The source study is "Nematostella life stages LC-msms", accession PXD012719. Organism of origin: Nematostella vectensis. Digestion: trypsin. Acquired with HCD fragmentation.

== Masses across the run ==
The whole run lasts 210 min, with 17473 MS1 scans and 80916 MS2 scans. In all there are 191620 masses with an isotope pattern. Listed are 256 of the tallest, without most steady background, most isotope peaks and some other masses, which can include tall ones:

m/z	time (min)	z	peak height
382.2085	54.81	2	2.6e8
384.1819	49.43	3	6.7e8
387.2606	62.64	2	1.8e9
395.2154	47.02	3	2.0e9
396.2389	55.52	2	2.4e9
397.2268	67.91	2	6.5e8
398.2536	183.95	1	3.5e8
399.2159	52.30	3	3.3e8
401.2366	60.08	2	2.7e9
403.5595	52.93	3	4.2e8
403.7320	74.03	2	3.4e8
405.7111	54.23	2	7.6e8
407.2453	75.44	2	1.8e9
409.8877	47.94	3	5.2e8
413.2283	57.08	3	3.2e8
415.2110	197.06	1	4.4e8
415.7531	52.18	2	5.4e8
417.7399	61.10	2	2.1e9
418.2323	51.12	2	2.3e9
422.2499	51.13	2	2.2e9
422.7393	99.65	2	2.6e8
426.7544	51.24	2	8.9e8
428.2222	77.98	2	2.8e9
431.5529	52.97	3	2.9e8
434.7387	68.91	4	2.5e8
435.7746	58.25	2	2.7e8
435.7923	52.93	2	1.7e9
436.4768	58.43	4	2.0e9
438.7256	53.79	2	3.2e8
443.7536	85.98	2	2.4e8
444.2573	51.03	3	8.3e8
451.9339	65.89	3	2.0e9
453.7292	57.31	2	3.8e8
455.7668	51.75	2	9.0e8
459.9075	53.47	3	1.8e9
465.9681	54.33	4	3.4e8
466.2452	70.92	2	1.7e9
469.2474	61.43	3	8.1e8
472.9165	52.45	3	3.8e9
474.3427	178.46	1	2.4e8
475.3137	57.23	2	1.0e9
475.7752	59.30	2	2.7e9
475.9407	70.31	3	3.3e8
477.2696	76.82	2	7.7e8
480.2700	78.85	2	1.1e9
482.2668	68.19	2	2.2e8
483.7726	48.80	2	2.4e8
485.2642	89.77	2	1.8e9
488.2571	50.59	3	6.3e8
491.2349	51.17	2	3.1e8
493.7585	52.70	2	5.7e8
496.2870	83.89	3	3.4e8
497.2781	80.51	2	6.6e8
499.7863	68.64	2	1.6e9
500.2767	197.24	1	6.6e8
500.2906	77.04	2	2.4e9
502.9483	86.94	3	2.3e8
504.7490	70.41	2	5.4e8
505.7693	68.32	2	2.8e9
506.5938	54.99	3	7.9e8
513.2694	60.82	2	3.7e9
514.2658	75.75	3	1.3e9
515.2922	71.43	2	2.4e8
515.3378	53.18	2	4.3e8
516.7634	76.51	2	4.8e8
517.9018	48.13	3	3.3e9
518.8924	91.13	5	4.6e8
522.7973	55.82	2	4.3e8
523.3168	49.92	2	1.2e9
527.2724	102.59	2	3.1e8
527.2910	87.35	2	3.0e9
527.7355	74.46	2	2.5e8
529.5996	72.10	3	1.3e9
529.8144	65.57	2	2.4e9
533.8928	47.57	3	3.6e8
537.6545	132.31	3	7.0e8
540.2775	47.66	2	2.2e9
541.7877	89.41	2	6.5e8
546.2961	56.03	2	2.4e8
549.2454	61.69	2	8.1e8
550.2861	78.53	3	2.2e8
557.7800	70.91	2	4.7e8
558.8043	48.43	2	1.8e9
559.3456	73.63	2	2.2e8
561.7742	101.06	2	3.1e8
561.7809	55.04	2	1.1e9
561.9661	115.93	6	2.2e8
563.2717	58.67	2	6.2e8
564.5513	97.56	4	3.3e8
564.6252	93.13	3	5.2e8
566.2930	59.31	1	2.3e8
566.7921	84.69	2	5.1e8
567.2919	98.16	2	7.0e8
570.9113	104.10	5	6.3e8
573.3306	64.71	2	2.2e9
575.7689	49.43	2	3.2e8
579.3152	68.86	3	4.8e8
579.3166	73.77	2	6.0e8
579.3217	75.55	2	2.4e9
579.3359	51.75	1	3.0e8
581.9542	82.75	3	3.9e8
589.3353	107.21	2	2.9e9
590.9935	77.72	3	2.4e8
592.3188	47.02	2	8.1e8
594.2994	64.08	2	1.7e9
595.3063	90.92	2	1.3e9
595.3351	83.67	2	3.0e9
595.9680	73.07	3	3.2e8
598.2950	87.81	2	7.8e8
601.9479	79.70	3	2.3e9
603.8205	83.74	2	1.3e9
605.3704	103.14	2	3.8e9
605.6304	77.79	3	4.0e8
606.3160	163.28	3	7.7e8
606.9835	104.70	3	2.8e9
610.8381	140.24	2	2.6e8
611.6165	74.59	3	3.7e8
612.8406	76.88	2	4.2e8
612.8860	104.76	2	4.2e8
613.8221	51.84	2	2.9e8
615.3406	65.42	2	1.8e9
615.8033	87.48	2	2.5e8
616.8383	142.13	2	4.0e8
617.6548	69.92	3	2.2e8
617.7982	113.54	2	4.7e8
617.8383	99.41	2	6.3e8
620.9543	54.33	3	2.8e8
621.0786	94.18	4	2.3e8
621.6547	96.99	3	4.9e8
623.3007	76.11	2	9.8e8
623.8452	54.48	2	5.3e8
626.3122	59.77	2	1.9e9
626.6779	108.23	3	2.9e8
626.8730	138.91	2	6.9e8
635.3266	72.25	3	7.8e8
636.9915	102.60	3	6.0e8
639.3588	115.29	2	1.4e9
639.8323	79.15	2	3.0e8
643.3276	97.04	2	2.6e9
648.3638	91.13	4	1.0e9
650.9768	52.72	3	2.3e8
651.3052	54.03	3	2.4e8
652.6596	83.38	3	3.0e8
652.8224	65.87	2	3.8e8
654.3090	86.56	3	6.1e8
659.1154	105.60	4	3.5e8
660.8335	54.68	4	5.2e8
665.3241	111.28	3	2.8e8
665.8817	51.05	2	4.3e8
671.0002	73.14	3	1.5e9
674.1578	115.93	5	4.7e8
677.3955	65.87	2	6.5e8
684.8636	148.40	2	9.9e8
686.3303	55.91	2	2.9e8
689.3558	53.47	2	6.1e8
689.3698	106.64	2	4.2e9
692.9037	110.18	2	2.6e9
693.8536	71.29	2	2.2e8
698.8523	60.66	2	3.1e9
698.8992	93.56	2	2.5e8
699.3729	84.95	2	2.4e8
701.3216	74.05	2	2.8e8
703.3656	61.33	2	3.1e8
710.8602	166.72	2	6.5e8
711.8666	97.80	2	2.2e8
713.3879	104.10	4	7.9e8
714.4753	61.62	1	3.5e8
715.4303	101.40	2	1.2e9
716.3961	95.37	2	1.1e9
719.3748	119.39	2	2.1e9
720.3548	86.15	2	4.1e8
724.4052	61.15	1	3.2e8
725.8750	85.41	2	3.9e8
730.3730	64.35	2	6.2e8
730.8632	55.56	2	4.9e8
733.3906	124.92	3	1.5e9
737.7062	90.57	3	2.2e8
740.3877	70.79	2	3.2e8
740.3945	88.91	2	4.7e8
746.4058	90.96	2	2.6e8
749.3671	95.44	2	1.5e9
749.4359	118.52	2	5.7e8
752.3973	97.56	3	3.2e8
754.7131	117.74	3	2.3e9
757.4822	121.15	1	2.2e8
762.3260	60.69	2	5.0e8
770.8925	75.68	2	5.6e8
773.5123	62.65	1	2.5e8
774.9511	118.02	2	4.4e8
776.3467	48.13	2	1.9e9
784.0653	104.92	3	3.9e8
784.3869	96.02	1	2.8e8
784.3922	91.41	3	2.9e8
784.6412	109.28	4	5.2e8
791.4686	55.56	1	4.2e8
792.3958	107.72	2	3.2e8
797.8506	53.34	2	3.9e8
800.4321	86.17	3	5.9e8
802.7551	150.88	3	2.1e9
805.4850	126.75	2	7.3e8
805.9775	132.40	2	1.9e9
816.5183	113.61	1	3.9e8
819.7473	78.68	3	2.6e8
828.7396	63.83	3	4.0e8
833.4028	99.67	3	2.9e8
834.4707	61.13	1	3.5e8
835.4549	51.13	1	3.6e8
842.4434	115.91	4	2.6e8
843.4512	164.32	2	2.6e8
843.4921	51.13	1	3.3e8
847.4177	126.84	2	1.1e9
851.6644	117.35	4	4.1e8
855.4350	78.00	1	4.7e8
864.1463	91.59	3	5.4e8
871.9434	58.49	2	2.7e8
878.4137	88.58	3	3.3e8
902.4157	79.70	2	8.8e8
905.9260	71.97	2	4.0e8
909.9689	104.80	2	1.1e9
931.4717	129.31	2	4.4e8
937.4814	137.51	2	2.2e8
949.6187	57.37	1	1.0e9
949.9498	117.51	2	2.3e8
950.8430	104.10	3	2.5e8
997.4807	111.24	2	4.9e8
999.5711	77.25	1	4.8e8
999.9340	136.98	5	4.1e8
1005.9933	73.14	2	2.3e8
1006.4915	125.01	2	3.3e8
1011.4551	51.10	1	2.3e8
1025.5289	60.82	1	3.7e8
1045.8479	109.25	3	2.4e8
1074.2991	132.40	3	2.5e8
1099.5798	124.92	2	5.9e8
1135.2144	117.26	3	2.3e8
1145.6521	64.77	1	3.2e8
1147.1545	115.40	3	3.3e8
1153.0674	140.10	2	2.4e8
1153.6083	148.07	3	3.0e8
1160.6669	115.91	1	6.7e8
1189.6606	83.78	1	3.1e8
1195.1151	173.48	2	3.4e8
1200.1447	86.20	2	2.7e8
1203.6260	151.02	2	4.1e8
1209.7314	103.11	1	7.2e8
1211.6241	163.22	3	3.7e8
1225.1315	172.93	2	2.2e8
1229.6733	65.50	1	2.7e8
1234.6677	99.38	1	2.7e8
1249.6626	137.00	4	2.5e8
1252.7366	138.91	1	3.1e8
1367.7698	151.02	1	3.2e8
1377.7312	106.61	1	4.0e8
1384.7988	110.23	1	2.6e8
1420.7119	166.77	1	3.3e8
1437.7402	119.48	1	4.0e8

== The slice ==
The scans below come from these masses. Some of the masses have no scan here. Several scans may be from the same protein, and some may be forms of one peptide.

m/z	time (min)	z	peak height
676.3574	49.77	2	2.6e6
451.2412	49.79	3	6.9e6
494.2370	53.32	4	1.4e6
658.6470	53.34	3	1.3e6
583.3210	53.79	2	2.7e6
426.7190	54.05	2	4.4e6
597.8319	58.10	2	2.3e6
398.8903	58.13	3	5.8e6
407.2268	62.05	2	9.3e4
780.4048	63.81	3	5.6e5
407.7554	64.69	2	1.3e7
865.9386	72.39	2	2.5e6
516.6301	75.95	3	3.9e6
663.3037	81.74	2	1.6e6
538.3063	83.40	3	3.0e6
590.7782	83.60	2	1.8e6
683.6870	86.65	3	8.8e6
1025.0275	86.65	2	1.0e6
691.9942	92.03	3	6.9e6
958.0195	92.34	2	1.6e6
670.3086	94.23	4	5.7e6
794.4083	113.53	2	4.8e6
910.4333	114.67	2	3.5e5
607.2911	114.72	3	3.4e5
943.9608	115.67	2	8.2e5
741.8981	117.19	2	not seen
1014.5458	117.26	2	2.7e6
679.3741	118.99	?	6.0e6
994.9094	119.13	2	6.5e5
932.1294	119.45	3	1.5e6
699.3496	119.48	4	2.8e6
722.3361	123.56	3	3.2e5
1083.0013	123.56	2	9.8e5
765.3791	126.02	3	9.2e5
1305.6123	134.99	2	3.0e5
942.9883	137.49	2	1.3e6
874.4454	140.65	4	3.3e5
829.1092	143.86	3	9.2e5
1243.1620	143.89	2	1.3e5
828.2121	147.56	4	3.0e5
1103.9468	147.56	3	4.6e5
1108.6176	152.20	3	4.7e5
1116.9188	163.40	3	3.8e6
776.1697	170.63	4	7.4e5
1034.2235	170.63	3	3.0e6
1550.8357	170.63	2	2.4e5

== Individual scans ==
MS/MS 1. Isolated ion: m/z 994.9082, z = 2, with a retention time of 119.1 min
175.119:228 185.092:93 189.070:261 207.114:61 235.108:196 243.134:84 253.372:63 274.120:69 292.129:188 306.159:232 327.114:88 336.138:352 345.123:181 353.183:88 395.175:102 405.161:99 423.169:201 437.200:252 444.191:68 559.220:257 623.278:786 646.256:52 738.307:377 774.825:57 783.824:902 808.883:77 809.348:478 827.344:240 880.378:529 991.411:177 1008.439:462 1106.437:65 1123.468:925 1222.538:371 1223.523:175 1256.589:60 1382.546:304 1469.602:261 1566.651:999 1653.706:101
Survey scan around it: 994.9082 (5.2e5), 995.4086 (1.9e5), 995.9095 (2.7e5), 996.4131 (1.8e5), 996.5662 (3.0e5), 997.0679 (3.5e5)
Peak assignments: 175.12 is y1, 306.16 is y2, 437.20 is y3, 623.28 is y4, 738.31 is y5, 809.35 is y6, 880.38 is y7, 1008.44 is y8, 1123.47 is y9, 1222.54 is y10, 1469.60 is y12, 1566.65 is y13, 783.82 is y13++, 827.34 is y14++, 189.07 is b2, 336.14 is b3, 423.17 is b4, 991.41 is y8-NH3, 1106.44 is y9-NH3, 774.83 is y13-H2O++, 405.16 is b4-H2O, 395.18 is a4, 185.09 is int SP, 207.11 is int FS-CO, 235.11 is int FS, 274.12 is int GFS-H2O, 292.13 is int GFS, 327.11 is int PSC[Carbamidomethyl]-H2O, 345.12 is int PSC[Carbamidomethyl], 444.19 is int PSC[Carbamidomethyl]V, 559.22 is int PSC[Carbamidomethyl]VD
Top hit: MGFSPSC[Carbamidomethyl]VDQAADWMMR, 99%
Source protein: Succinate--CoA ligase [ADP-forming] subunit beta, mitochondrial (NEMVEDRAFT_v1g208385, A7S8F2)

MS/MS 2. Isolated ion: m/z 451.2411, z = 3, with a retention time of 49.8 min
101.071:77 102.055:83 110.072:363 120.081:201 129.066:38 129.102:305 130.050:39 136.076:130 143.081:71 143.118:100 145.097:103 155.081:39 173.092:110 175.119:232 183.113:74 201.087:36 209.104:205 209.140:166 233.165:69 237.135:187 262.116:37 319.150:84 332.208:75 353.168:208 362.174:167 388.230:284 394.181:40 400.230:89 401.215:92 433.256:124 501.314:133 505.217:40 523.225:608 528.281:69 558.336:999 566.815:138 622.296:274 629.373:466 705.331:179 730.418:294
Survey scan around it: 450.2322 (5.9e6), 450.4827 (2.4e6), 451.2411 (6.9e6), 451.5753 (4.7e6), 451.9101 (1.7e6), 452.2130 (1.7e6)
Peak assignments: 175.12 is y1, 388.23 is y3, 501.31 is y4, 558.34 is y5, 629.37 is y6, 730.42 is y7, 209.10 is b2, 394.18 is b4, 523.23 is b5, 262.12 is b5++, 622.30 is b6, 362.17 is b7++, 319.15 is b3-H2O, 505.22 is b5-H2O, 705.33 is b7-H2O, 353.17 is b7-H2O++, 129.07 is int AG, 145.10 is int TA-CO, 155.08 is int TA-H2O, 173.09 is int TA, 101.07 is imm(Q), 102.06 is imm(E), 110.07 is imm(H)
Top hit: HAQGEVTAGINVR, 99%
Source protein: T-complex protein 1 subunit delta (NEMVEDRAFT_v1g176357, A7T288)

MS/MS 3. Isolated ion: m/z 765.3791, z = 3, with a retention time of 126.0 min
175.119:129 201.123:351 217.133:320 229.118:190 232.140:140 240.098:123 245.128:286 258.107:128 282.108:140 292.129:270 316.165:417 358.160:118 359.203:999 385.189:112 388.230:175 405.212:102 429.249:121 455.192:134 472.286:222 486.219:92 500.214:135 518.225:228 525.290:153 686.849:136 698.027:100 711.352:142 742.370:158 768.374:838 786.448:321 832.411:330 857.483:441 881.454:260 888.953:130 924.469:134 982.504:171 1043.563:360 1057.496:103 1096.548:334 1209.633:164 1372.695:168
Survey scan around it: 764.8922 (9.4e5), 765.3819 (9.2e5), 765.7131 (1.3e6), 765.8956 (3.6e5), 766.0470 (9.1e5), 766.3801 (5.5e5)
Peak assignments: 175.12 is y1, 232.14 is y2, 388.23 is y4, 525.29 is y5, 711.35 is y7, 768.37 is y8, 881.45 is y9, 982.50 is y10, 1096.55 is y11, 1209.63 is y12, 1372.70 is y13, 686.85 is y13++, 832.41 is y15++, 888.95 is y16++, 924.47 is y17++, 698.03 is y19+++, 518.23 is b5, 742.37 is y14-NH3++, 282.11 is b3-H2O, 500.21 is b5-H2O, 217.13 is int PF-CO, 245.13 is int PF, 292.13 is int YQ, 316.17 is int PFA, 405.21 is int IYQ, 429.25 is int PFAI, 455.19 is int YQY
Top hit: DSPFAIYQYLNTIGGEHGVGR, 99%
Source protein: Argininosuccinate synthase (NEMVEDRAFT_v1g173898, A7SSL8)
Likely interfering peptide: DIEQWASNLLPSR, charge 2, m/z 764.89; its peaks: 229.12 is b2, 358.16 is b3, 359.20 is y3, 472.29 is y4, 486.22 is b4, 786.45 is y7, 857.48 is y8, 1043.56 is y9, 1057.50 is b9

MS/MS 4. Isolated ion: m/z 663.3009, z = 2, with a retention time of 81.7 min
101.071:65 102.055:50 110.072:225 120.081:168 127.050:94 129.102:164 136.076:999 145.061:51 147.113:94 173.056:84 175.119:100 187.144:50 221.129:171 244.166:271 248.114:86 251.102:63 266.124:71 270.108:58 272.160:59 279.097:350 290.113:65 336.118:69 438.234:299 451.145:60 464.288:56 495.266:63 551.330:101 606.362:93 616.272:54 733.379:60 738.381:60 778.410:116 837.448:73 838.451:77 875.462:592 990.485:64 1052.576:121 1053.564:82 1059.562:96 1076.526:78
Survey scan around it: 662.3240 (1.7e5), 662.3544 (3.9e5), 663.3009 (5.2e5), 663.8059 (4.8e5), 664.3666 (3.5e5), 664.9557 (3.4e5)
Peak assignments: 147.11 is y1, 464.29 is y4, 606.36 is y6, 778.41 is y8, 875.46 is y9, 438.23 is y9++, 990.49 is y10, 173.06 is b2, 336.12 is b3, 451.15 is b4, 129.10 is y1-H2O, 145.06 is a2, 251.10 is int DY-CO, 270.11 is int DPG, 279.10 is int DY, 120.08 is imm(F), 136.08 is imm(Y)
Top hit: GDYDPGDAAGFIK, 90%
Source protein: Argininosuccinate synthase (NEMVEDRAFT_v1g173898, A7SSL8)

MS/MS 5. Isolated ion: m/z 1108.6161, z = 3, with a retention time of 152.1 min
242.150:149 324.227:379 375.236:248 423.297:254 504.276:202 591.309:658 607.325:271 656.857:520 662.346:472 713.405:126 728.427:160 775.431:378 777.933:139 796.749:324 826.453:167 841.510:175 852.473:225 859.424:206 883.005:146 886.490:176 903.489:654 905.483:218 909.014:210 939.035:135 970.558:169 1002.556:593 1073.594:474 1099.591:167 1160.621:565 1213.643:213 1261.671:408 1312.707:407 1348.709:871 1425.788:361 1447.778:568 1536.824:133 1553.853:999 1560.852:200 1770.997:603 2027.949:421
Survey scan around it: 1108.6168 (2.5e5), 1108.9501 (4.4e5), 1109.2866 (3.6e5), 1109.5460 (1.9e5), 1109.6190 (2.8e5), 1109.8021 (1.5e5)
Peak assignments: 375.24 is y3, 504.28 is y4, 591.31 is y5, 662.35 is y6, 775.43 is y7, 903.49 is y8, 1002.56 is y9, 1073.59 is y10, 1160.62 is y11, 1261.67 is y12, 1348.71 is y13, 1447.78 is y14, 1560.85 is y15, 1771.00 is y17, 728.43 is b7, 841.51 is b8, 970.56 is b9, 1099.59 is b10, 1213.64 is b11, 607.33 is b11++, 1312.71 is b12, 656.86 is b12++, 1425.79 is b13, 713.41 is b13++, 1553.85 is b14, 939.04 is b17++, 242.15 is b5-H2O++, 1536.82 is b14-NH3, 324.23 is int PLL, 423.30 is int PLLV
Top hit: K[Methyl]GTVTNILEENVLQPLLVSTSAVQLASETVR, 80%
Source protein: T-complex protein 1 subunit delta (NEMVEDRAFT_v1g176357, A7T288), if the peptide is right

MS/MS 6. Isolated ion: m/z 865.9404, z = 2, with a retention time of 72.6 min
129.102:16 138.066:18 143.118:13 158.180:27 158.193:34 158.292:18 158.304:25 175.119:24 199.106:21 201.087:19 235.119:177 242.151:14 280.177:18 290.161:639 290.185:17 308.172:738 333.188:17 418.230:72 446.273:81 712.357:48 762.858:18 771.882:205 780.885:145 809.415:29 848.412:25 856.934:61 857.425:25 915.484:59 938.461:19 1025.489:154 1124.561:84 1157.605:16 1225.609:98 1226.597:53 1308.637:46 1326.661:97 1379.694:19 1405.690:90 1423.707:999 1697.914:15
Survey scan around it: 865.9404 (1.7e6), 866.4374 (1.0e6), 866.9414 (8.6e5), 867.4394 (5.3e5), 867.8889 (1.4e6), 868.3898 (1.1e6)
Peak assignments: 175.12 is y1, 333.19 is y3, 446.27 is y4, 809.42 is y7, 938.46 is y8, 1025.49 is y9, 1124.56 is y10, 1225.61 is y11, 1326.66 is y12, 1423.71 is y13, 712.36 is y13++, 780.89 is y14++, 308.17 is b3, 1308.64 is y12-H2O, 1405.69 is y13-H2O, 771.88 is y14-H2O++, 290.16 is b3-H2O, 143.12 is a2, 280.18 is a3, 856.93 is precursor-H2O++, 857.43 is precursor-NH3++, 199.11 is int PT, 235.12 is int HP
Top hit: GIHPTTVSESFELASR, 99%
Source protein: T-complex protein 1 subunit delta (NEMVEDRAFT_v1g176357, A7T288)

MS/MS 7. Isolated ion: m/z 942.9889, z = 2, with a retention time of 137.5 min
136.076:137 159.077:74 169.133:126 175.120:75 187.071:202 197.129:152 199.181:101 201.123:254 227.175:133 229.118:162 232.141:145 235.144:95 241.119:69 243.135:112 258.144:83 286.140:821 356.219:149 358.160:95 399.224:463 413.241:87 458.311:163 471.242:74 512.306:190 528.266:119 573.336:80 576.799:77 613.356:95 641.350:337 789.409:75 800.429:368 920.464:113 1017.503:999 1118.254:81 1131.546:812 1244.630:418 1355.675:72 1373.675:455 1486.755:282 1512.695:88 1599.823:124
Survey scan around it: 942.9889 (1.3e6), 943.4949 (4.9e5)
Peak assignments: 175.12 is y1, 232.14 is y2, 458.31 is y4, 573.34 is y5, 789.41 is y7, 1017.50 is y9, 1131.55 is y10, 1244.63 is y11, 1373.68 is y12, 1486.76 is y13, 800.43 is y14++, 187.07 is b2, 286.14 is b3, 399.22 is b4, 512.31 is b5, 641.35 is b6, 1355.68 is y12-H2O, 159.08 is a2, 258.14 is a3, 613.36 is a6, 199.18 is int LL-CO, 201.12 is int DL-CO, 227.18 is int LL, 229.12 is int DL, 243.14 is int LE, 356.22 is int LLE, 358.16 is int EDL, 471.24 is int EDLL
Top hit: DAVLLEINPMSEDLLGR, 99%
Source protein: Succinate--CoA ligase [ADP-forming] subunit beta, mitochondrial (NEMVEDRAFT_v1g208385, A7S8F2)

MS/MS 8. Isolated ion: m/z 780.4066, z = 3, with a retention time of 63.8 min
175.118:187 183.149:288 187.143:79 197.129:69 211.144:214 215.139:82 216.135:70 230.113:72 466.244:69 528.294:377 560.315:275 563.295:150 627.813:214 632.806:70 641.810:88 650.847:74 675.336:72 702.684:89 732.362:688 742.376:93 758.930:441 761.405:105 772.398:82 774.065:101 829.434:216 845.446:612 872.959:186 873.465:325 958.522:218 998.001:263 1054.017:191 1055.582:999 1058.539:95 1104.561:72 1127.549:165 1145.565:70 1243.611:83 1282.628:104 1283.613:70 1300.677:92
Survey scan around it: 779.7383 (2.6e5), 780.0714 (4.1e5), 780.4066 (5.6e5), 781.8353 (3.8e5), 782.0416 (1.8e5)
Peak assignments: 175.12 is y1, 560.32 is y5, 675.34 is y6, 732.36 is y7, 845.45 is y8, 958.52 is y9, 1055.58 is y10, 528.29 is y10++, 829.43 is y16++, 872.96 is y17++, 998.00 is y19++, 215.14 is b2, 1058.54 is b10, 1145.57 is b11, 1282.63 is b12, 641.81 is b12++, 197.13 is b2-H2O, 1127.55 is b11-H2O, 632.81 is b12-H2O++, 187.14 is a2, 774.07 is precursor-NH3+++, 183.15 is int PL-CO, 211.14 is int PL, 230.11 is int TQ, 873.47 is y17++ M+1
Top hit: LTQSYSHGLASHPLIGDTVGQR via the M+2 peak, 99%
Source protein: Medium-chain acyl-CoA ligase ACSF2, mitochondrial (NEMVEDRAFT_v1g237955, A7RFX5)

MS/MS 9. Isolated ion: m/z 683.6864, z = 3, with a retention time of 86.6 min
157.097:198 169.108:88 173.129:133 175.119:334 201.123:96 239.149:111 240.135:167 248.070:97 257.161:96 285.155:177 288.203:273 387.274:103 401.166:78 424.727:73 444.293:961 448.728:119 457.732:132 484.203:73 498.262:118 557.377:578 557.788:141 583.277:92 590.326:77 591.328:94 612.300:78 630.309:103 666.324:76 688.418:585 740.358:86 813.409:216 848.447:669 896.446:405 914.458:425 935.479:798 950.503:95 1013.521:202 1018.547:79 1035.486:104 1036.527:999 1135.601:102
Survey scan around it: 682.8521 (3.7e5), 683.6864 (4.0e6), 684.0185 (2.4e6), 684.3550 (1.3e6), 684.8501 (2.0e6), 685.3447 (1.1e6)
Peak assignments: 175.12 is y1, 288.20 is y2, 387.27 is y3, 444.29 is y4, 557.38 is y5, 688.42 is y6, 848.45 is y7, 424.73 is y7++, 935.48 is y8, 1036.53 is y9, 1135.60 is y10, 157.10 is b2, 285.16 is b3, 813.41 is b8, 914.46 is b9, 457.73 is b9++, 1013.52 is b10, 557.79 is b11++, 896.45 is b9-H2O, 448.73 is b9-H2O++, 498.26 is b10-H2O++, 257.16 is a3, 173.13 is int TV-CO, 201.12 is int TV, 248.07 is int SC[Carbamidomethyl], 401.17 is int PSSE
Top hit: GVQKPSSETVTSC[Carbamidomethyl]MLGVLR, 99%
Source protein: GTP cyclohydrolase 1 (NEMVEDRAFT_v1g199909, A7RNY6)

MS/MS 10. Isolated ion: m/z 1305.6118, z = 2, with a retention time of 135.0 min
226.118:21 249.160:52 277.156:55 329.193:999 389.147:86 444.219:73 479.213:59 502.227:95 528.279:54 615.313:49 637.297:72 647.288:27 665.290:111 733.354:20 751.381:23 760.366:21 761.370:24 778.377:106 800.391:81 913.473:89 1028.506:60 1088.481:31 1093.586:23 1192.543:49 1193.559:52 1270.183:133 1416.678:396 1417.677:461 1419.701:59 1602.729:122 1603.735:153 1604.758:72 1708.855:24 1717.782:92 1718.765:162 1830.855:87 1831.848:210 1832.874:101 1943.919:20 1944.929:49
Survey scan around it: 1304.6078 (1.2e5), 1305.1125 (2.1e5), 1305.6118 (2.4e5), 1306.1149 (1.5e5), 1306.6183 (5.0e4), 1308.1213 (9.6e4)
Peak assignments: no ion series assigned
Top hit: no confident match

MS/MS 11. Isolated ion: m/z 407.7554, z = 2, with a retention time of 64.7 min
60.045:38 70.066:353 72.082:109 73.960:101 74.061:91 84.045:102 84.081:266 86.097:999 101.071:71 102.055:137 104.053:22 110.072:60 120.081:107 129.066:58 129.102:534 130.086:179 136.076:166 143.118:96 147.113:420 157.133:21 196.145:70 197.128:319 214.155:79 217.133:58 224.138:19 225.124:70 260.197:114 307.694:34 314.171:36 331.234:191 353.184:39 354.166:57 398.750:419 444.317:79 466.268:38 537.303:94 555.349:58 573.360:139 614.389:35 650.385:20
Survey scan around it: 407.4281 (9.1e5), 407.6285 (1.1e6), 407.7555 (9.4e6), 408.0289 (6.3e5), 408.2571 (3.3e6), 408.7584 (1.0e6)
Peak assignments: 147.11 is y1, 260.20 is y2, 331.23 is y3, 444.32 is y4, 573.36 is y5, 129.10 is y1-H2O, 130.09 is y1-NH3, 555.35 is y5-H2O, 224.14 is b2-H2O, 225.12 is b2-NH3, 353.18 is b3-H2O, 354.17 is b3-NH3, 466.27 is b4-H2O, 537.30 is b5-H2O, 650.39 is b6-H2O, 101.07 is a1, 214.16 is a2, 398.75 is precursor-H2O++, 314.17 is int EIA, 84.05 is imm(E-H2O), 84.08 is imm(K-NH3), 86.10 is imm(L/I), 102.06 is imm(E)
Top hit: QIEIALK, 98%
Source protein: Argininosuccinate synthase (NEMVEDRAFT_v1g173898, A7SSL8)

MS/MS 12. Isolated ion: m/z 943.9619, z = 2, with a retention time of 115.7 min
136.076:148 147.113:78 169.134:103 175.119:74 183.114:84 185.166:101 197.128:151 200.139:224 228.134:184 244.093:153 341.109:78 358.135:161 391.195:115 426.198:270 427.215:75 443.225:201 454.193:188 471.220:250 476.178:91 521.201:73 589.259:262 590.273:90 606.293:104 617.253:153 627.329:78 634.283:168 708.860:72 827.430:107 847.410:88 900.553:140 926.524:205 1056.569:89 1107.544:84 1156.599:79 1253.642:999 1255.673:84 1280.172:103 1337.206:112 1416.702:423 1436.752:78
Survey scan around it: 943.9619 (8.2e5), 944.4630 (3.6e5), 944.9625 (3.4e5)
Peak assignments: 147.11 is y1, 827.43 is y6, 1156.60 is y9, 1253.64 is y10, 627.33 is y10++, 1416.70 is y11, 708.86 is y11++, 244.09 is b3, 358.14 is b4, 471.22 is b5, 634.28 is b6, 341.11 is b4-NH3, 454.19 is b5-NH3, 617.25 is b6-NH3, 443.23 is a5, 606.29 is a6, 200.14 is int NI-CO, 228.13 is int NI, 391.20 is int NIY, 136.08 is imm(Y)
Top hit: GGENIYPTEVEQFLYK, 90%
Source protein: Medium-chain acyl-CoA ligase ACSF2, mitochondrial (NEMVEDRAFT_v1g237955, A7RFX5)

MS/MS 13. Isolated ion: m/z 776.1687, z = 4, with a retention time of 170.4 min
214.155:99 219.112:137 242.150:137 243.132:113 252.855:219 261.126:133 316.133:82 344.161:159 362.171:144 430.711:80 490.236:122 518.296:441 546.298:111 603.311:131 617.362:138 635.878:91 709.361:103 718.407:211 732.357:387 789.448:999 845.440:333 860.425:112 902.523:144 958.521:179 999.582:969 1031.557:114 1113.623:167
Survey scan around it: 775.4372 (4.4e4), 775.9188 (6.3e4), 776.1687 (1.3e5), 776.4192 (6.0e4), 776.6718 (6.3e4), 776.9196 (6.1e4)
Peak assignments: 518.30 is y4, 617.36 is y5, 718.41 is y6, 789.45 is y7, 902.52 is y8, 999.58 is y9, 1113.62 is y10, 219.11 is b2, 603.31 is b6, 732.36 is b7, 845.44 is b8, 958.52 is b9, 242.15 is int AGL, 243.13 is int LE, 344.16 is int PYT-H2O, 362.17 is int PYT
Top hit: AFAEALEIIPYTLAENAGLNPIATVTELR via the M+1 peak, 80%; alternatively AFAEALEIIPYTLAEN[Deamidated]AGLNPIATVTELR, 10%
The 1 Da shift has two readings: isotope or deamidation.
Source protein: T-complex protein 1 subunit delta (NEMVEDRAFT_v1g176357, A7T288)

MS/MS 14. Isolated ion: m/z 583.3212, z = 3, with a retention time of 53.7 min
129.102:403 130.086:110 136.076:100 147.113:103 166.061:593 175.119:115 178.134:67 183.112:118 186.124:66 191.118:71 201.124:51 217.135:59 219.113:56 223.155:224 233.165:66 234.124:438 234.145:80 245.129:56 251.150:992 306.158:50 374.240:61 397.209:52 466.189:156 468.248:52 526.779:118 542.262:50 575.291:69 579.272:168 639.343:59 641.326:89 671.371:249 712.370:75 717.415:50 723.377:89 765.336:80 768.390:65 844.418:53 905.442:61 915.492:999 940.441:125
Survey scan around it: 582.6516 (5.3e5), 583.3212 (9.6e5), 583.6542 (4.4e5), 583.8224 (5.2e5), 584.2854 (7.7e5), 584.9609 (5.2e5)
Peak assignments: 147.11 is y1, 234.15 is y2, 717.42 is y7, 844.42 is b8, 129.10 is y1-H2O, 130.09 is y1-NH3, 201.12 is y4-NH3++
Top hit: RATDEATVGKEVAAISK via the M+2 peak, 75%
Source protein: GTP cyclohydrolase 1 (NEMVEDRAFT_v1g199909, A7RNY6), if the peptide is right

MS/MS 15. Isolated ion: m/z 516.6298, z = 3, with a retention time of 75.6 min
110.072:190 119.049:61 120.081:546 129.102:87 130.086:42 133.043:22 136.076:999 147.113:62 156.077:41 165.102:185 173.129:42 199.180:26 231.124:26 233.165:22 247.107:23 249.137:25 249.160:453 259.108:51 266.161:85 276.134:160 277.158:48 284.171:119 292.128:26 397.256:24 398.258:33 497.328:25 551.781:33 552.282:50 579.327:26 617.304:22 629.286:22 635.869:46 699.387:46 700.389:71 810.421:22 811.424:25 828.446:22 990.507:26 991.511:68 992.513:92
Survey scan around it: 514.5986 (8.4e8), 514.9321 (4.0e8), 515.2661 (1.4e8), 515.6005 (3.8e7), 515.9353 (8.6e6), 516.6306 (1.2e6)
Peak assignments: 147.11 is y1, 579.33 is y11++, 635.87 is y12++, 277.16 is b2, 129.10 is y1-H2O, 130.09 is y1-NH3, 249.16 is a2, 133.04 is imm(C(cam)), 136.08 is imm(Y)
Top hit: YLLGTAIARPC[Carbamidomethyl]IAK via the M+1 peak, 55%
Source protein: Argininosuccinate synthase (NEMVEDRAFT_v1g173898, A7SSL8), if the peptide is right

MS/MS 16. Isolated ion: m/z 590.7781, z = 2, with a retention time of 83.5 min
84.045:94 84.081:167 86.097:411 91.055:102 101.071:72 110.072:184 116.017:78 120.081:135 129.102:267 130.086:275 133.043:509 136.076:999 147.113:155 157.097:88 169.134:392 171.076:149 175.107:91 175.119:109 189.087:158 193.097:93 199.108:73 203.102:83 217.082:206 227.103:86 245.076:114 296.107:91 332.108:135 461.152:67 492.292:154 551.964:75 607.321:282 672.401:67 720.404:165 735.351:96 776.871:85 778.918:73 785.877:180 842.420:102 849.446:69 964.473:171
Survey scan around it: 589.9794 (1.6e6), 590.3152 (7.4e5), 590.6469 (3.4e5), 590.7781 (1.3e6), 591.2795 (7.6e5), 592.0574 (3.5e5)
Peak assignments: 175.12 is y1, 492.29 is y4, 607.32 is y5, 720.40 is y6, 849.45 is y7, 964.47 is y8, 217.08 is b2, 332.11 is b3, 461.15 is b4, 189.09 is a2, 84.05 is imm(E-H2O), 86.10 is imm(L/I), 120.08 is imm(F)
Top hit: TDDEIDAFVR, 99%
Source protein: Glucose-methanol-choline oxidoreductase N-terminal domain-containing protein (NEMVEDRAFT_v1g112198, A7SBJ6)

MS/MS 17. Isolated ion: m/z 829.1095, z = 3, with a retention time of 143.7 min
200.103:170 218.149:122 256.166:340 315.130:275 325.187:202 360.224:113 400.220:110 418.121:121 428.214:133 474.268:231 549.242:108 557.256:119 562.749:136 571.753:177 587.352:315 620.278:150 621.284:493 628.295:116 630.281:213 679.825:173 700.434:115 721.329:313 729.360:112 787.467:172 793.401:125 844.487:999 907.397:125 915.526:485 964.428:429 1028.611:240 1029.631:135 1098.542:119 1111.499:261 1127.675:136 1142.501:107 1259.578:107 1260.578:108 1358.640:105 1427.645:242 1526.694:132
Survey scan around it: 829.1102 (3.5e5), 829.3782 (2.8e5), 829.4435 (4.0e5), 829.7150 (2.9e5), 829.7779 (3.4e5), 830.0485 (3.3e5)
Peak assignments: 218.15 is y2, 360.22 is y4, 474.27 is y5, 587.35 is y6, 700.43 is y7, 787.47 is y8, 844.49 is y9, 915.53 is y10, 1028.61 is y11, 1127.68 is y12, 200.10 is b2, 315.13 is b3, 428.21 is b4, 557.26 is b5, 628.30 is b6, 1259.58 is b13, 1358.64 is b14, 1142.50 is b12-H2O, 400.22 is a4, 1260.58 is b13 M+1
Top hit: AQDIEAGDGTTTVVVIAGSLLNAAAK, 99%
Source protein: T-complex protein 1 subunit delta (NEMVEDRAFT_v1g176357, A7T288)

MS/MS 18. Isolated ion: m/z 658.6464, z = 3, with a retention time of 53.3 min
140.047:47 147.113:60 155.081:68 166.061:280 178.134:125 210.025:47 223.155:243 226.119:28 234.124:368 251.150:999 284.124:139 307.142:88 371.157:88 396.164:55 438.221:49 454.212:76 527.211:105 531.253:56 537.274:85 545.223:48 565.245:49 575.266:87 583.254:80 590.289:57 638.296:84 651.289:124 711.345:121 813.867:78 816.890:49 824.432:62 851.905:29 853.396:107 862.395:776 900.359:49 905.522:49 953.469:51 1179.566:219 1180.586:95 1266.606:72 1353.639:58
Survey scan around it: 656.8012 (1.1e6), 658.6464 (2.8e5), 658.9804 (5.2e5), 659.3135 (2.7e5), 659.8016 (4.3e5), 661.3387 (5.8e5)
Peak assignments: 147.11 is y1, 307.14 is y2, 454.21 is y3, 583.25 is y4, 711.35 is y5, 824.43 is y6, 953.47 is y7, 1179.57 is y9, 590.29 is y9++, 1266.61 is y10, 1353.64 is y11, 813.87 is y14++, 862.40 is y15++, 575.27 is y15+++, 251.15 is b2, 565.25 is y4-H2O, 853.40 is y15-H2O++, 223.16 is a2, 155.08 is int PG, 284.12 is int PGE, 371.16 is int PGES, 545.22 is int PGESSS
Top hit: LHPGESSSPEEIKEFC[Carbamidomethyl]K, 99%
Source protein: Medium-chain acyl-CoA ligase ACSF2, mitochondrial (NEMVEDRAFT_v1g237955, A7RFX5)

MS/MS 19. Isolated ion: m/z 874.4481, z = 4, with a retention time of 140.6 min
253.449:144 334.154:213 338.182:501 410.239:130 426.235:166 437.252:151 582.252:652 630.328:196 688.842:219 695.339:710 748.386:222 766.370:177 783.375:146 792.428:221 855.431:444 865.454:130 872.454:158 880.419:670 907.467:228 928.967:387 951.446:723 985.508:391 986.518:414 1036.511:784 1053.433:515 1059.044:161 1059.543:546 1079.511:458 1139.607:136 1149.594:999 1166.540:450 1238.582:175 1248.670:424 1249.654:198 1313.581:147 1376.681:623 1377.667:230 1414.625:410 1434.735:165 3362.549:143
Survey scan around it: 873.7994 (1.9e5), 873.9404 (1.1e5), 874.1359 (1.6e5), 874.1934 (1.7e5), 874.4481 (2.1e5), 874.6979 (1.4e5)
Peak assignments: 582.25 is y4, 695.34 is y5, 766.37 is y6, 880.42 is y7, 951.45 is y8, 1079.51 is y9, 1376.68 is y12, 688.84 is y12++, 748.39 is b6, 855.43 is b14++, 928.97 is b15++, 985.51 is b16++, 1059.04 is b17++, 426.24 is int PSLQ, 1059.54 is b17++ M+1
Top hit: KVYIEDLKEEFVTDFIFPSLQANAIYEDR via the M+2 peak, 90%
Source protein: Argininosuccinate synthase (NEMVEDRAFT_v1g173898, A7SSL8)

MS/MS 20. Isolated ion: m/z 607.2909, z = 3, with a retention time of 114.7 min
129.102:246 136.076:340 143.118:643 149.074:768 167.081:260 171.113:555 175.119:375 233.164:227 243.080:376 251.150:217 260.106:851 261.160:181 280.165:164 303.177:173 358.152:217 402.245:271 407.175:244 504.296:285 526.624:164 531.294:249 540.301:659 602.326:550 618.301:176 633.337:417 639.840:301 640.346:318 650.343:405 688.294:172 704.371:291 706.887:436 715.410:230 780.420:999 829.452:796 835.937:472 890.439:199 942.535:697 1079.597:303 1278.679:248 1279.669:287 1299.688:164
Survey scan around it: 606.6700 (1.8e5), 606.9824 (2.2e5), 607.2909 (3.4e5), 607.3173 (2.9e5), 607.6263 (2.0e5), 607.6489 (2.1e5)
Peak assignments: 175.12 is y1, 504.30 is y4, 633.34 is y5, 704.37 is y6, 890.44 is y8, 688.29 is b6
Top hit: IIAC[Carbamidomethyl]DDLEDAAEMVVR, 90%
Source protein: Succinate--CoA ligase [ADP-forming] subunit beta, mitochondrial (NEMVEDRAFT_v1g208385, A7S8F2)

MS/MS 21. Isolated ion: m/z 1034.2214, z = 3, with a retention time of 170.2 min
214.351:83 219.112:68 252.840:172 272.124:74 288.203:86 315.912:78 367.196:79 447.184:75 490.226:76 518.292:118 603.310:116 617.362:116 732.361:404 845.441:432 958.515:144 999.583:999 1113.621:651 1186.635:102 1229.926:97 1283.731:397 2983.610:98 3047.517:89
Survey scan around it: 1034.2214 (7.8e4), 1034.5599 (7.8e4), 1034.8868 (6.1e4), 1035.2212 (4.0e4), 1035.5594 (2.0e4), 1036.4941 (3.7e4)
Peak assignments: 288.20 is y2, 518.29 is y4, 617.36 is y5, 999.58 is y9, 1113.62 is y10, 1283.73 is y12, 219.11 is b2, 490.23 is b5, 603.31 is b6, 732.36 is b7, 845.44 is b8, 958.52 is b9, 272.12 is int AEA
Top hit: AFAEALEIIPYTLAENAGLNPIATVTELR, 90%
Source protein: T-complex protein 1 subunit delta (NEMVEDRAFT_v1g176357, A7T288)

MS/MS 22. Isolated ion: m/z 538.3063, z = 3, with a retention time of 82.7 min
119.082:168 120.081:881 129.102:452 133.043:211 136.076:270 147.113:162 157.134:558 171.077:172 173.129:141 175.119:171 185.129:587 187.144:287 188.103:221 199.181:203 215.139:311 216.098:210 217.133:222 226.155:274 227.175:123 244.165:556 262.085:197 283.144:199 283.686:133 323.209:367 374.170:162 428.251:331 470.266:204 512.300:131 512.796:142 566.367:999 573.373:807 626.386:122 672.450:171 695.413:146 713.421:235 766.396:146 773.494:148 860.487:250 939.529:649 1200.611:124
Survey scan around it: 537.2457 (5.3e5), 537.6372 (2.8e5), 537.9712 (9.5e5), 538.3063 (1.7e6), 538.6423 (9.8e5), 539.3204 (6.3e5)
Peak assignments: 175.12 is y1, 573.37 is y5, 672.45 is y6, 773.49 is y7, 215.14 is b2, 512.30 is y10-H2O++, 512.80 is y10-NH3++, 187.14 is a2, 244.17 is a3
Top hit: ITGVSNPGNTVSVLVR, 90%
Source protein: T-complex protein 1 subunit delta (NEMVEDRAFT_v1g176357, A7T288)

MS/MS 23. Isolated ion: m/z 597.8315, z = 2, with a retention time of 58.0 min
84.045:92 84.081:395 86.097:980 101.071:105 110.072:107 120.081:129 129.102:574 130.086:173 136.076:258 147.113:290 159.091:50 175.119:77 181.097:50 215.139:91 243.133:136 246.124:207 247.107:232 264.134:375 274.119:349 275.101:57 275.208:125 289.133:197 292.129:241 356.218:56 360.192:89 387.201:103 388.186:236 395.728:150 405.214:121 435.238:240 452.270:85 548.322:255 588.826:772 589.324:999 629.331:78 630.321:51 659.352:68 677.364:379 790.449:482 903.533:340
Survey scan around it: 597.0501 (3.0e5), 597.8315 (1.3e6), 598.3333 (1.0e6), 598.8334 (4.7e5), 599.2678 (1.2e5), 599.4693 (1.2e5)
Peak assignments: 147.11 is y1, 275.21 is y2, 435.24 is y3, 548.32 is y4, 677.36 is y5, 790.45 is y6, 395.73 is y6++, 903.53 is y7, 452.27 is y7++, 292.13 is b2, 405.21 is b3, 129.10 is y1-H2O, 130.09 is y1-NH3, 659.35 is y5-H2O, 274.12 is b2-H2O, 275.10 is b2-NH3, 387.20 is b3-H2O, 388.19 is b3-NH3, 629.33 is b5-H2O, 101.07 is a1, 264.13 is a2, 588.83 is precursor-H2O++, 589.32 is precursor-NH3++, 215.14 is int LE-CO, 243.13 is int LE, 289.13 is int C[Carbamidomethyl]K, 356.22 is int ILE, 84.05 is imm(E-H2O), 84.08 is imm(K-NH3), 86.10 is imm(L/I), 136.08 is imm(Y)
Top hit: QYILEIC[Carbamidomethyl]KK, 99%
Source protein: T-complex protein 1 subunit delta (NEMVEDRAFT_v1g176357, A7T288)

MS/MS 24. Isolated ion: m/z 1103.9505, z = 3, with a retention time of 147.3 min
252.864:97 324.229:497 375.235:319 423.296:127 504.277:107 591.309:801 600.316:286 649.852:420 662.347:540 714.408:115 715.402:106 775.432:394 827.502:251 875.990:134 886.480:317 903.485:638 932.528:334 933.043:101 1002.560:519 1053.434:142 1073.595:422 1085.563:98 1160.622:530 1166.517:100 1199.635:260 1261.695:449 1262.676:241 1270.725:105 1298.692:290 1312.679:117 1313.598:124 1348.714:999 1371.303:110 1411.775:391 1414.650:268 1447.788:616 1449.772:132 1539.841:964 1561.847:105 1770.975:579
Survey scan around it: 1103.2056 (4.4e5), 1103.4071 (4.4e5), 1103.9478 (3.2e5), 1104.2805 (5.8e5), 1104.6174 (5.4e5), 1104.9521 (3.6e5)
Peak assignments: 375.24 is y3, 504.28 is y4, 591.31 is y5, 662.35 is y6, 775.43 is y7, 903.49 is y8, 1002.56 is y9, 1073.60 is y10, 1160.62 is y11, 1348.71 is y13, 1447.79 is y14, 1770.98 is y17, 714.41 is b7, 827.50 is b8, 1199.64 is b11, 600.32 is b11++, 1298.69 is b12, 649.85 is b12++, 1411.78 is b13, 1539.84 is b14, 324.23 is int PLL, 423.30 is int PLLV
Top hit: KGTVTNILEENVLQPLLVSTSAVQLASETVR, 99%
Source protein: T-complex protein 1 subunit delta (NEMVEDRAFT_v1g176357, A7T288)

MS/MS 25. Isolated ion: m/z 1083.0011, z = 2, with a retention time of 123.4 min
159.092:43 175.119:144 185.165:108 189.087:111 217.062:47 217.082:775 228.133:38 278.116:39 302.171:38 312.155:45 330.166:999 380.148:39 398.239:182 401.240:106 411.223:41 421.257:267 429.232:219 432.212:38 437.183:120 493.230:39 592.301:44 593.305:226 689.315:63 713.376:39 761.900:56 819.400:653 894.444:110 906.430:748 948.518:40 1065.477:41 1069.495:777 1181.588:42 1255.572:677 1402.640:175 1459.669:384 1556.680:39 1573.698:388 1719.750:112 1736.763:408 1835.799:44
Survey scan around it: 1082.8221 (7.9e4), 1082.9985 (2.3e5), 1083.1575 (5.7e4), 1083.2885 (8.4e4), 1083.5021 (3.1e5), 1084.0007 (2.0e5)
Peak assignments: 175.12 is y1, 421.26 is y3, 593.31 is y5, 819.40 is y7, 906.43 is y8, 1069.50 is y9, 1255.57 is y10, 1402.64 is y11, 1459.67 is y12, 1573.70 is y13, 1736.76 is y14, 217.08 is b2, 330.17 is b3, 429.23 is b4, 592.30 is b5, 1556.68 is y13-NH3, 1719.75 is y14-NH3, 312.16 is b3-H2O, 411.22 is b4-H2O, 689.32 is b6-NH3, 189.09 is a2, 302.17 is a3, 401.24 is a4, 278.12 is int YN, 437.18 is int WYS, 159.09 is imm(W)
Top hit: SELVYNGFWYSPEGDFVR, 99%
Source protein: Argininosuccinate synthase (NEMVEDRAFT_v1g173898, A7SSL8)

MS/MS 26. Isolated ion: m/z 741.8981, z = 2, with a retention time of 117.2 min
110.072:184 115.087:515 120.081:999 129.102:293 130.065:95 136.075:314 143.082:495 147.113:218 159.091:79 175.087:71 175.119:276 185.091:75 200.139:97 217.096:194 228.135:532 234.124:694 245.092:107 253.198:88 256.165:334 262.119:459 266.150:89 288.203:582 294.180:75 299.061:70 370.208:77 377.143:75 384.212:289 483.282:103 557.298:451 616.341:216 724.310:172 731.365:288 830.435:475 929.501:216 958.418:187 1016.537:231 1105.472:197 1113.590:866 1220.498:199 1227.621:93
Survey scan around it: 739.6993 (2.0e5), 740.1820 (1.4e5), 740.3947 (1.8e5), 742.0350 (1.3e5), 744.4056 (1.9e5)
Peak assignments: 175.12 is y1, 288.20 is y2, 616.34 is y5, 731.37 is y6, 830.44 is y7, 929.50 is y8, 1016.54 is y9, 1113.59 is y10, 557.30 is y10++, 1227.62 is y11, 143.08 is b1, 256.17 is b2, 370.21 is b3, 115.09 is a1, 185.09 is int PS, 200.14 is int IN-CO, 228.14 is int IN
Top hit: [Carbamyl]-VINPSVVDNVDLR, 85%
Source protein: T-complex protein 1 subunit delta (NEMVEDRAFT_v1g176357, A7T288)

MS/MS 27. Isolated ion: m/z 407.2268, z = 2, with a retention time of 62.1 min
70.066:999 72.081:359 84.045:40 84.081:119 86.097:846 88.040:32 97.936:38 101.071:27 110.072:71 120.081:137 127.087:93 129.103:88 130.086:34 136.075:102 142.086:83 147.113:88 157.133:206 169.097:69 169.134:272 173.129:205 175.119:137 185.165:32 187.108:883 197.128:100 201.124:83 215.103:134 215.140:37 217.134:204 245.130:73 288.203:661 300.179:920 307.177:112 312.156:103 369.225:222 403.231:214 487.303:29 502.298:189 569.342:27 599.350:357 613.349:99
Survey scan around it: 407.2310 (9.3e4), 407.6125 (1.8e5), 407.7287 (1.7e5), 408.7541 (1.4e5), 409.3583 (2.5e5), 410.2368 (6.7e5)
Peak assignments: 175.12 is y1, 288.20 is y2, 403.23 is y3, 502.30 is y4, 599.35 is y5, 300.18 is y5++, 215.10 is b2, 312.16 is b3, 88.04 is a1, 187.11 is a2, 169.13 is int VP-CO, 197.13 is int VP, 70.07 is imm(P), 72.08 is imm(V), 86.10 is imm(L/I)
Top hit: DVPVDLR, 98%
Source protein: Medium-chain acyl-CoA ligase ACSF2, mitochondrial (NEMVEDRAFT_v1g237955, A7RFX5)

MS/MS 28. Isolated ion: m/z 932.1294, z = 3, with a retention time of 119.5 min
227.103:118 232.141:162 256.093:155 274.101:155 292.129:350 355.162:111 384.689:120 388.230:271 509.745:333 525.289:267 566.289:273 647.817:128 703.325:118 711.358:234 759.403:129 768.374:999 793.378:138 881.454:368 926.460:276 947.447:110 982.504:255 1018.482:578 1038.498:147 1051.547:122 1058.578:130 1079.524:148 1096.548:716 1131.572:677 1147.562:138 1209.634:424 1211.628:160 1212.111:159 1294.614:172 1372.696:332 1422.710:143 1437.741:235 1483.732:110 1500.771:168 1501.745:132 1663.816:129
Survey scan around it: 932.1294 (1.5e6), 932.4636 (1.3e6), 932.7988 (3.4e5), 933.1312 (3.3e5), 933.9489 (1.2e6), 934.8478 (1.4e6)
Compared with scan 3, the neutral mass is about 500.25 Da heavier. Recurring here: that scan's y5, y7, y8, y9, y10, y11, y12 and y13. Shifted by that mass: scan 3's b5 to 1018.48 (b10 here).
Peak assignments: 232.14 is y2, 388.23 is y4, 525.29 is y5, 711.36 is y7, 768.37 is y8, 384.69 is y8++, 881.45 is y9, 982.50 is y10, 1096.55 is y11, 1209.63 is y12, 1372.70 is y13, 1500.77 is y14, 1663.82 is y15, 1147.56 is y21++, 274.10 is b3, 703.33 is b7, 947.45 is b9, 1018.48 is b10, 509.75 is b10++, 1131.57 is b11, 566.29 is b11++, 647.82 is b12++, 793.38 is b14++, 1079.52 is y11-NH3, 1483.73 is y14-NH3, 256.09 is b3-H2O, 355.16 is b4-H2O, 926.46 is precursor-NH3+++, 292.13 is int YQ
Top hit: DGTVKDSPFAIYQYLNTIGGEHGVGR, 99%
Source protein: Argininosuccinate synthase (NEMVEDRAFT_v1g173898, A7SSL8)

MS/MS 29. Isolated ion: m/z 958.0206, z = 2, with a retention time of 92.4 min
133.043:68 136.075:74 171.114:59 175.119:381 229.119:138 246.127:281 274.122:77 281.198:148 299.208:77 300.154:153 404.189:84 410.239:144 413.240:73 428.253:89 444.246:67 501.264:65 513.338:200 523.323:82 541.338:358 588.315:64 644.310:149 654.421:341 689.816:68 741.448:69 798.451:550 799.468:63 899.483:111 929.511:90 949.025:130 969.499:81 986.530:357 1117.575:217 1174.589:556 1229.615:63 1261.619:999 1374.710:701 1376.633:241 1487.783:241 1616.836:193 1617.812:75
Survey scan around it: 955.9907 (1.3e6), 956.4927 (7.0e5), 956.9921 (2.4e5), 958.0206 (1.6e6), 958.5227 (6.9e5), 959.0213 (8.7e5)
Peak assignments: 175.12 is y1, 404.19 is y3, 588.32 is y5, 798.45 is y7, 899.48 is y8, 986.53 is y9, 1174.59 is y11, 1261.62 is y12, 1374.71 is y13, 1487.78 is y14, 1616.84 is y15, 299.21 is b3, 428.25 is b4, 541.34 is b5, 654.42 is b6, 741.45 is b7, 929.51 is b9, 1117.58 is b11, 969.50 is y9-NH3, 281.20 is b3-H2O, 410.24 is b4-H2O, 523.32 is b5-H2O, 513.34 is a5, 949.03 is precursor-H2O++, 171.11 is int AV, 229.12 is int VE, 300.15 is int AVE, 413.24 is int AVEI
Top hit: KAVEILSGMSTPLALNDR, 99%
Source protein: T-complex protein 1 subunit delta (NEMVEDRAFT_v1g176357, A7T288)

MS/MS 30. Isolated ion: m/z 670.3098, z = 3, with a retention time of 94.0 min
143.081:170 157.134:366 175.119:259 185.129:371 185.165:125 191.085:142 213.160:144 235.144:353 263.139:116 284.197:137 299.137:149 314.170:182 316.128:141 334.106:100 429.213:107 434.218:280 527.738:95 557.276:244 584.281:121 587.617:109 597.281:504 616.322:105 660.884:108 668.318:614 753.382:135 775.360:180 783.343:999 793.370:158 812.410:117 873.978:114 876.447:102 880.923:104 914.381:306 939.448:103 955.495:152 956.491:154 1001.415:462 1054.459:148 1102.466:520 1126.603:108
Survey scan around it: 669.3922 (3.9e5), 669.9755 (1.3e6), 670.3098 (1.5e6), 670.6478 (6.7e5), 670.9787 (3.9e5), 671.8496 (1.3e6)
Peak assignments: 175.12 is y1, 434.22 is y3, 597.28 is y4, 668.32 is y5, 783.34 is y6, 914.38 is y7, 1001.42 is y8, 1102.47 is y9, 185.13 is b2, 314.17 is b3, 793.37 is b7, 775.36 is b7-H2O, 157.13 is a2, 334.11 is int SMD
Top hit: LAEYSQTLTSMDAYC[Carbamidomethyl]VR via the M+1 peak, 99%
Source protein: T-complex protein 1 subunit delta (NEMVEDRAFT_v1g176357, A7T288)

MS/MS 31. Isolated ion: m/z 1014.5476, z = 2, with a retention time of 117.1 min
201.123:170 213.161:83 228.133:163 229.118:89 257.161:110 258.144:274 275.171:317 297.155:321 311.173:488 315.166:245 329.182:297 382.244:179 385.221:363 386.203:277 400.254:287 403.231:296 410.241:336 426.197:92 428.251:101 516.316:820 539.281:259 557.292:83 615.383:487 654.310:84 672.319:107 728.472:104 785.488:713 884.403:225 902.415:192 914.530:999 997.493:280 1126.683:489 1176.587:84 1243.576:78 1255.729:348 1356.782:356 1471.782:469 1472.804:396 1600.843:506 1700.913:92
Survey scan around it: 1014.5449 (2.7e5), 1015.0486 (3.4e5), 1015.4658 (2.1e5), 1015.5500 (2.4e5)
Peak assignments: 275.17 is y2, 403.23 is y3, 516.32 is y4, 615.38 is y5, 728.47 is y6, 785.49 is y7, 914.53 is y8, 1126.68 is y10, 1255.73 is y11, 1356.78 is y12, 1600.84 is y14, 228.13 is b3, 329.18 is b4, 428.25 is b5, 557.29 is b6, 672.32 is b7, 902.42 is b9, 257.16 is y2-H2O, 258.14 is y2-NH3, 385.22 is y3-H2O, 386.20 is y3-NH3, 311.17 is b4-H2O, 410.24 is b5-H2O, 539.28 is b6-H2O, 654.31 is b7-H2O, 884.40 is b9-H2O, 997.49 is b10-H2O, 400.25 is a5, 201.12 is int TV, 213.16 is int LV, 229.12 is int VE, 315.17 is int GGTV
Top hit: LGGTVEDTELVEGLVLQQK, 99%
Source protein: T-complex protein 1 subunit delta (NEMVEDRAFT_v1g176357, A7T288)

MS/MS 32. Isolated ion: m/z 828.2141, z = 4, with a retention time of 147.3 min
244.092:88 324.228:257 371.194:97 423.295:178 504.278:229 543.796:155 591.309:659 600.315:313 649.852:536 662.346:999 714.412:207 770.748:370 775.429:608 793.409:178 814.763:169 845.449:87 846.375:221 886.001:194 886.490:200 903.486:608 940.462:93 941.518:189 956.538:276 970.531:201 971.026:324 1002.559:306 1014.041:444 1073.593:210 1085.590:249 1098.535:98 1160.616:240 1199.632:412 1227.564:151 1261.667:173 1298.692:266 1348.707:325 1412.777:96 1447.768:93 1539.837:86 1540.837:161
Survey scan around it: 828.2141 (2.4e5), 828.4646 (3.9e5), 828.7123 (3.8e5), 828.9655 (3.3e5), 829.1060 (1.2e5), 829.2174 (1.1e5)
The same neutral mass as scan 24, in a different charge state and at about the same time. Shared peaks include that scan's y6, y7, y8, y9, y10, y11, y13 and y14.
Peak assignments: 504.28 is y4, 591.31 is y5, 662.35 is y6, 775.43 is y7, 903.49 is y8, 1002.56 is y9, 1073.59 is y10, 1160.62 is y11, 1261.67 is y12, 1348.71 is y13, 1447.77 is y14, 886.00 is y17++, 714.41 is b7, 956.54 is b9, 1085.59 is b10, 1199.63 is b11, 600.32 is b11++, 1298.69 is b12, 649.85 is b12++, 1539.84 is b14, 941.52 is y18-NH3++, 244.09 is int EN, 324.23 is int PLL, 423.30 is int PLLV
Top hit: KGTVTNILEENVLQPLLVSTSAVQLASETVR, 99%
Source protein: T-complex protein 1 subunit delta (NEMVEDRAFT_v1g176357, A7T288)

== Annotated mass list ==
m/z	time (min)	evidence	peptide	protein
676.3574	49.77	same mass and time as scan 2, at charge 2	HAQGEVTAGINVR	T-complex protein 1 subunit delta (A7T288)
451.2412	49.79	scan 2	HAQGEVTAGINVR	T-complex protein 1 subunit delta (A7T288)
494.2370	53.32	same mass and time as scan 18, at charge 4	LHPGESSSPEEIKEFC[Carbamidomethyl]K	Medium-chain acyl-CoA ligase ACSF2, mitochondrial (A7RFX5)
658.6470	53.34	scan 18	LHPGESSSPEEIKEFC[Carbamidomethyl]K	Medium-chain acyl-CoA ligase ACSF2, mitochondrial (A7RFX5)
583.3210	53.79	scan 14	RATDEATVGKEVAAISK via the M+2 peak (uncertain)	GTP cyclohydrolase 1 (A7RNY6), if the peptide is right
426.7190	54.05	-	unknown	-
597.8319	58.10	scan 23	QYILEIC[Carbamidomethyl]KK	T-complex protein 1 subunit delta (A7T288)
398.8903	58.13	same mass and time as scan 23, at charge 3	QYILEIC[Carbamidomethyl]KK	T-complex protein 1 subunit delta (A7T288)
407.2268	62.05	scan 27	DVPVDLR	Medium-chain acyl-CoA ligase ACSF2, mitochondrial (A7RFX5)
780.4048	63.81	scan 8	LTQSYSHGLASHPLIGDTVGQR via the M+2 peak	Medium-chain acyl-CoA ligase ACSF2, mitochondrial (A7RFX5)
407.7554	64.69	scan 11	QIEIALK	Argininosuccinate synthase (A7SSL8)
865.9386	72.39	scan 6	GIHPTTVSESFELASR	T-complex protein 1 subunit delta (A7T288)
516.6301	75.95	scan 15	YLLGTAIARPC[Carbamidomethyl]IAK via the M+1 peak (uncertain)	Argininosuccinate synthase (A7SSL8), if the peptide is right
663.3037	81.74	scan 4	GDYDPGDAAGFIK	Argininosuccinate synthase (A7SSL8)
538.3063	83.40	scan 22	ITGVSNPGNTVSVLVR	T-complex protein 1 subunit delta (A7T288)
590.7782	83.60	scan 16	TDDEIDAFVR	Glucose-methanol-choline oxidoreductase N-terminal domain-containing protein (A7SBJ6)
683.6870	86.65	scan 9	GVQKPSSETVTSC[Carbamidomethyl]MLGVLR	GTP cyclohydrolase 1 (A7RNY6)
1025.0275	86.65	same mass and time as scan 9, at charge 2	GVQKPSSETVTSC[Carbamidomethyl]MLGVLR	GTP cyclohydrolase 1 (A7RNY6)
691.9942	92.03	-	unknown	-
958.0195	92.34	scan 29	KAVEILSGMSTPLALNDR	T-complex protein 1 subunit delta (A7T288)
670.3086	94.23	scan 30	LAEYSQTLTSMDAYC[Carbamidomethyl]VR via the M+1 peak	T-complex protein 1 subunit delta (A7T288)
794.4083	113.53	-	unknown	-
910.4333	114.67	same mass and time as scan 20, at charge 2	IIAC[Carbamidomethyl]DDLEDAAEMVVR	Succinate--CoA ligase [ADP-forming] subunit beta, mitochondrial (A7S8F2)
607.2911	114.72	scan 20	IIAC[Carbamidomethyl]DDLEDAAEMVVR	Succinate--CoA ligase [ADP-forming] subunit beta, mitochondrial (A7S8F2)
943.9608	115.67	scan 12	GGENIYPTEVEQFLYK	Medium-chain acyl-CoA ligase ACSF2, mitochondrial (A7RFX5)
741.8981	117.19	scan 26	[Carbamyl]-VINPSVVDNVDLR	T-complex protein 1 subunit delta (A7T288)
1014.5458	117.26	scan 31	LGGTVEDTELVEGLVLQQK	T-complex protein 1 subunit delta (A7T288)
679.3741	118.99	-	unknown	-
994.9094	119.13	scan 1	MGFSPSC[Carbamidomethyl]VDQAADWMMR	Succinate--CoA ligase [ADP-forming] subunit beta, mitochondrial (A7S8F2)
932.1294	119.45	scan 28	DGTVKDSPFAIYQYLNTIGGEHGVGR	Argininosuccinate synthase (A7SSL8)
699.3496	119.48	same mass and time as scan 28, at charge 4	DGTVKDSPFAIYQYLNTIGGEHGVGR	Argininosuccinate synthase (A7SSL8)
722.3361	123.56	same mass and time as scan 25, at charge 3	SELVYNGFWYSPEGDFVR	Argininosuccinate synthase (A7SSL8)
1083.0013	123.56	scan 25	SELVYNGFWYSPEGDFVR	Argininosuccinate synthase (A7SSL8)
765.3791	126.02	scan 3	DSPFAIYQYLNTIGGEHGVGR	Argininosuccinate synthase (A7SSL8)
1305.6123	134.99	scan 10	unknown	-
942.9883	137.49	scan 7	DAVLLEINPMSEDLLGR	Succinate--CoA ligase [ADP-forming] subunit beta, mitochondrial (A7S8F2)
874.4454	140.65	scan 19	KVYIEDLKEEFVTDFIFPSLQANAIYEDR via the M+2 peak	Argininosuccinate synthase (A7SSL8)
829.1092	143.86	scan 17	AQDIEAGDGTTTVVVIAGSLLNAAAK	T-complex protein 1 subunit delta (A7T288)
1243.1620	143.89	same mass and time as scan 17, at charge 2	AQDIEAGDGTTTVVVIAGSLLNAAAK	T-complex protein 1 subunit delta (A7T288)
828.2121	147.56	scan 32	KGTVTNILEENVLQPLLVSTSAVQLASETVR	T-complex protein 1 subunit delta (A7T288)
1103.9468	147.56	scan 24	KGTVTNILEENVLQPLLVSTSAVQLASETVR	T-complex protein 1 subunit delta (A7T288)
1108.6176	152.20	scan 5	K[Methyl]GTVTNILEENVLQPLLVSTSAVQLASETVR (uncertain)	T-complex protein 1 subunit delta (A7T288), if the peptide is right
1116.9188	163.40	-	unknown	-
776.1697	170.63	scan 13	AFAEALEIIPYTLAENAGLNPIATVTELR via the M+1 peak (uncertain)	T-complex protein 1 subunit delta (A7T288)
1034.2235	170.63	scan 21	AFAEALEIIPYTLAENAGLNPIATVTELR	T-complex protein 1 subunit delta (A7T288)
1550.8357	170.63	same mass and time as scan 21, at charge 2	AFAEALEIIPYTLAENAGLNPIATVTELR	T-complex protein 1 subunit delta (A7T288)

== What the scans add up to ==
- Scans 1, 7 and 20: 3 peptides of Succinate--CoA ligase [ADP-forming] subunit beta, mitochondrial (NEMVEDRAFT_v1g208385, A7S8F2). These scans cover residues 199-215, 224-240 and 400-415 of its 436 residues.
- Scans 2, 6, 13, 17, 21, 22, 23, 24, 26, 29, 30, 31 and 32: 11 peptides of T-complex protein 1 subunit delta (NEMVEDRAFT_v1g176357, A7T288). These scans cover residues 43-68, 73-106, 140-152, 160-178, 229-237, 323-338, 383-428 and 431-474 of its 486 residues. Scan 5 may belong here too.
- Scans 3, 4, 11, 19, 25 and 28: 6 peptides of Argininosuccinate synthase (NEMVEDRAFT_v1g173898, A7SSL8). These scans cover residues 61-89, 105-111, 243-268, 321-338 and 384-396 of its 401 residues. Scan 15 may belong here too.
- Scans 8, 12, 18 and 27: 4 peptides of Medium-chain acyl-CoA ligase ACSF2, mitochondrial (NEMVEDRAFT_v1g237955, A7RFX5). These scans cover residues 54-75, 420-426, 545-560 and 587-603 of its 704 residues.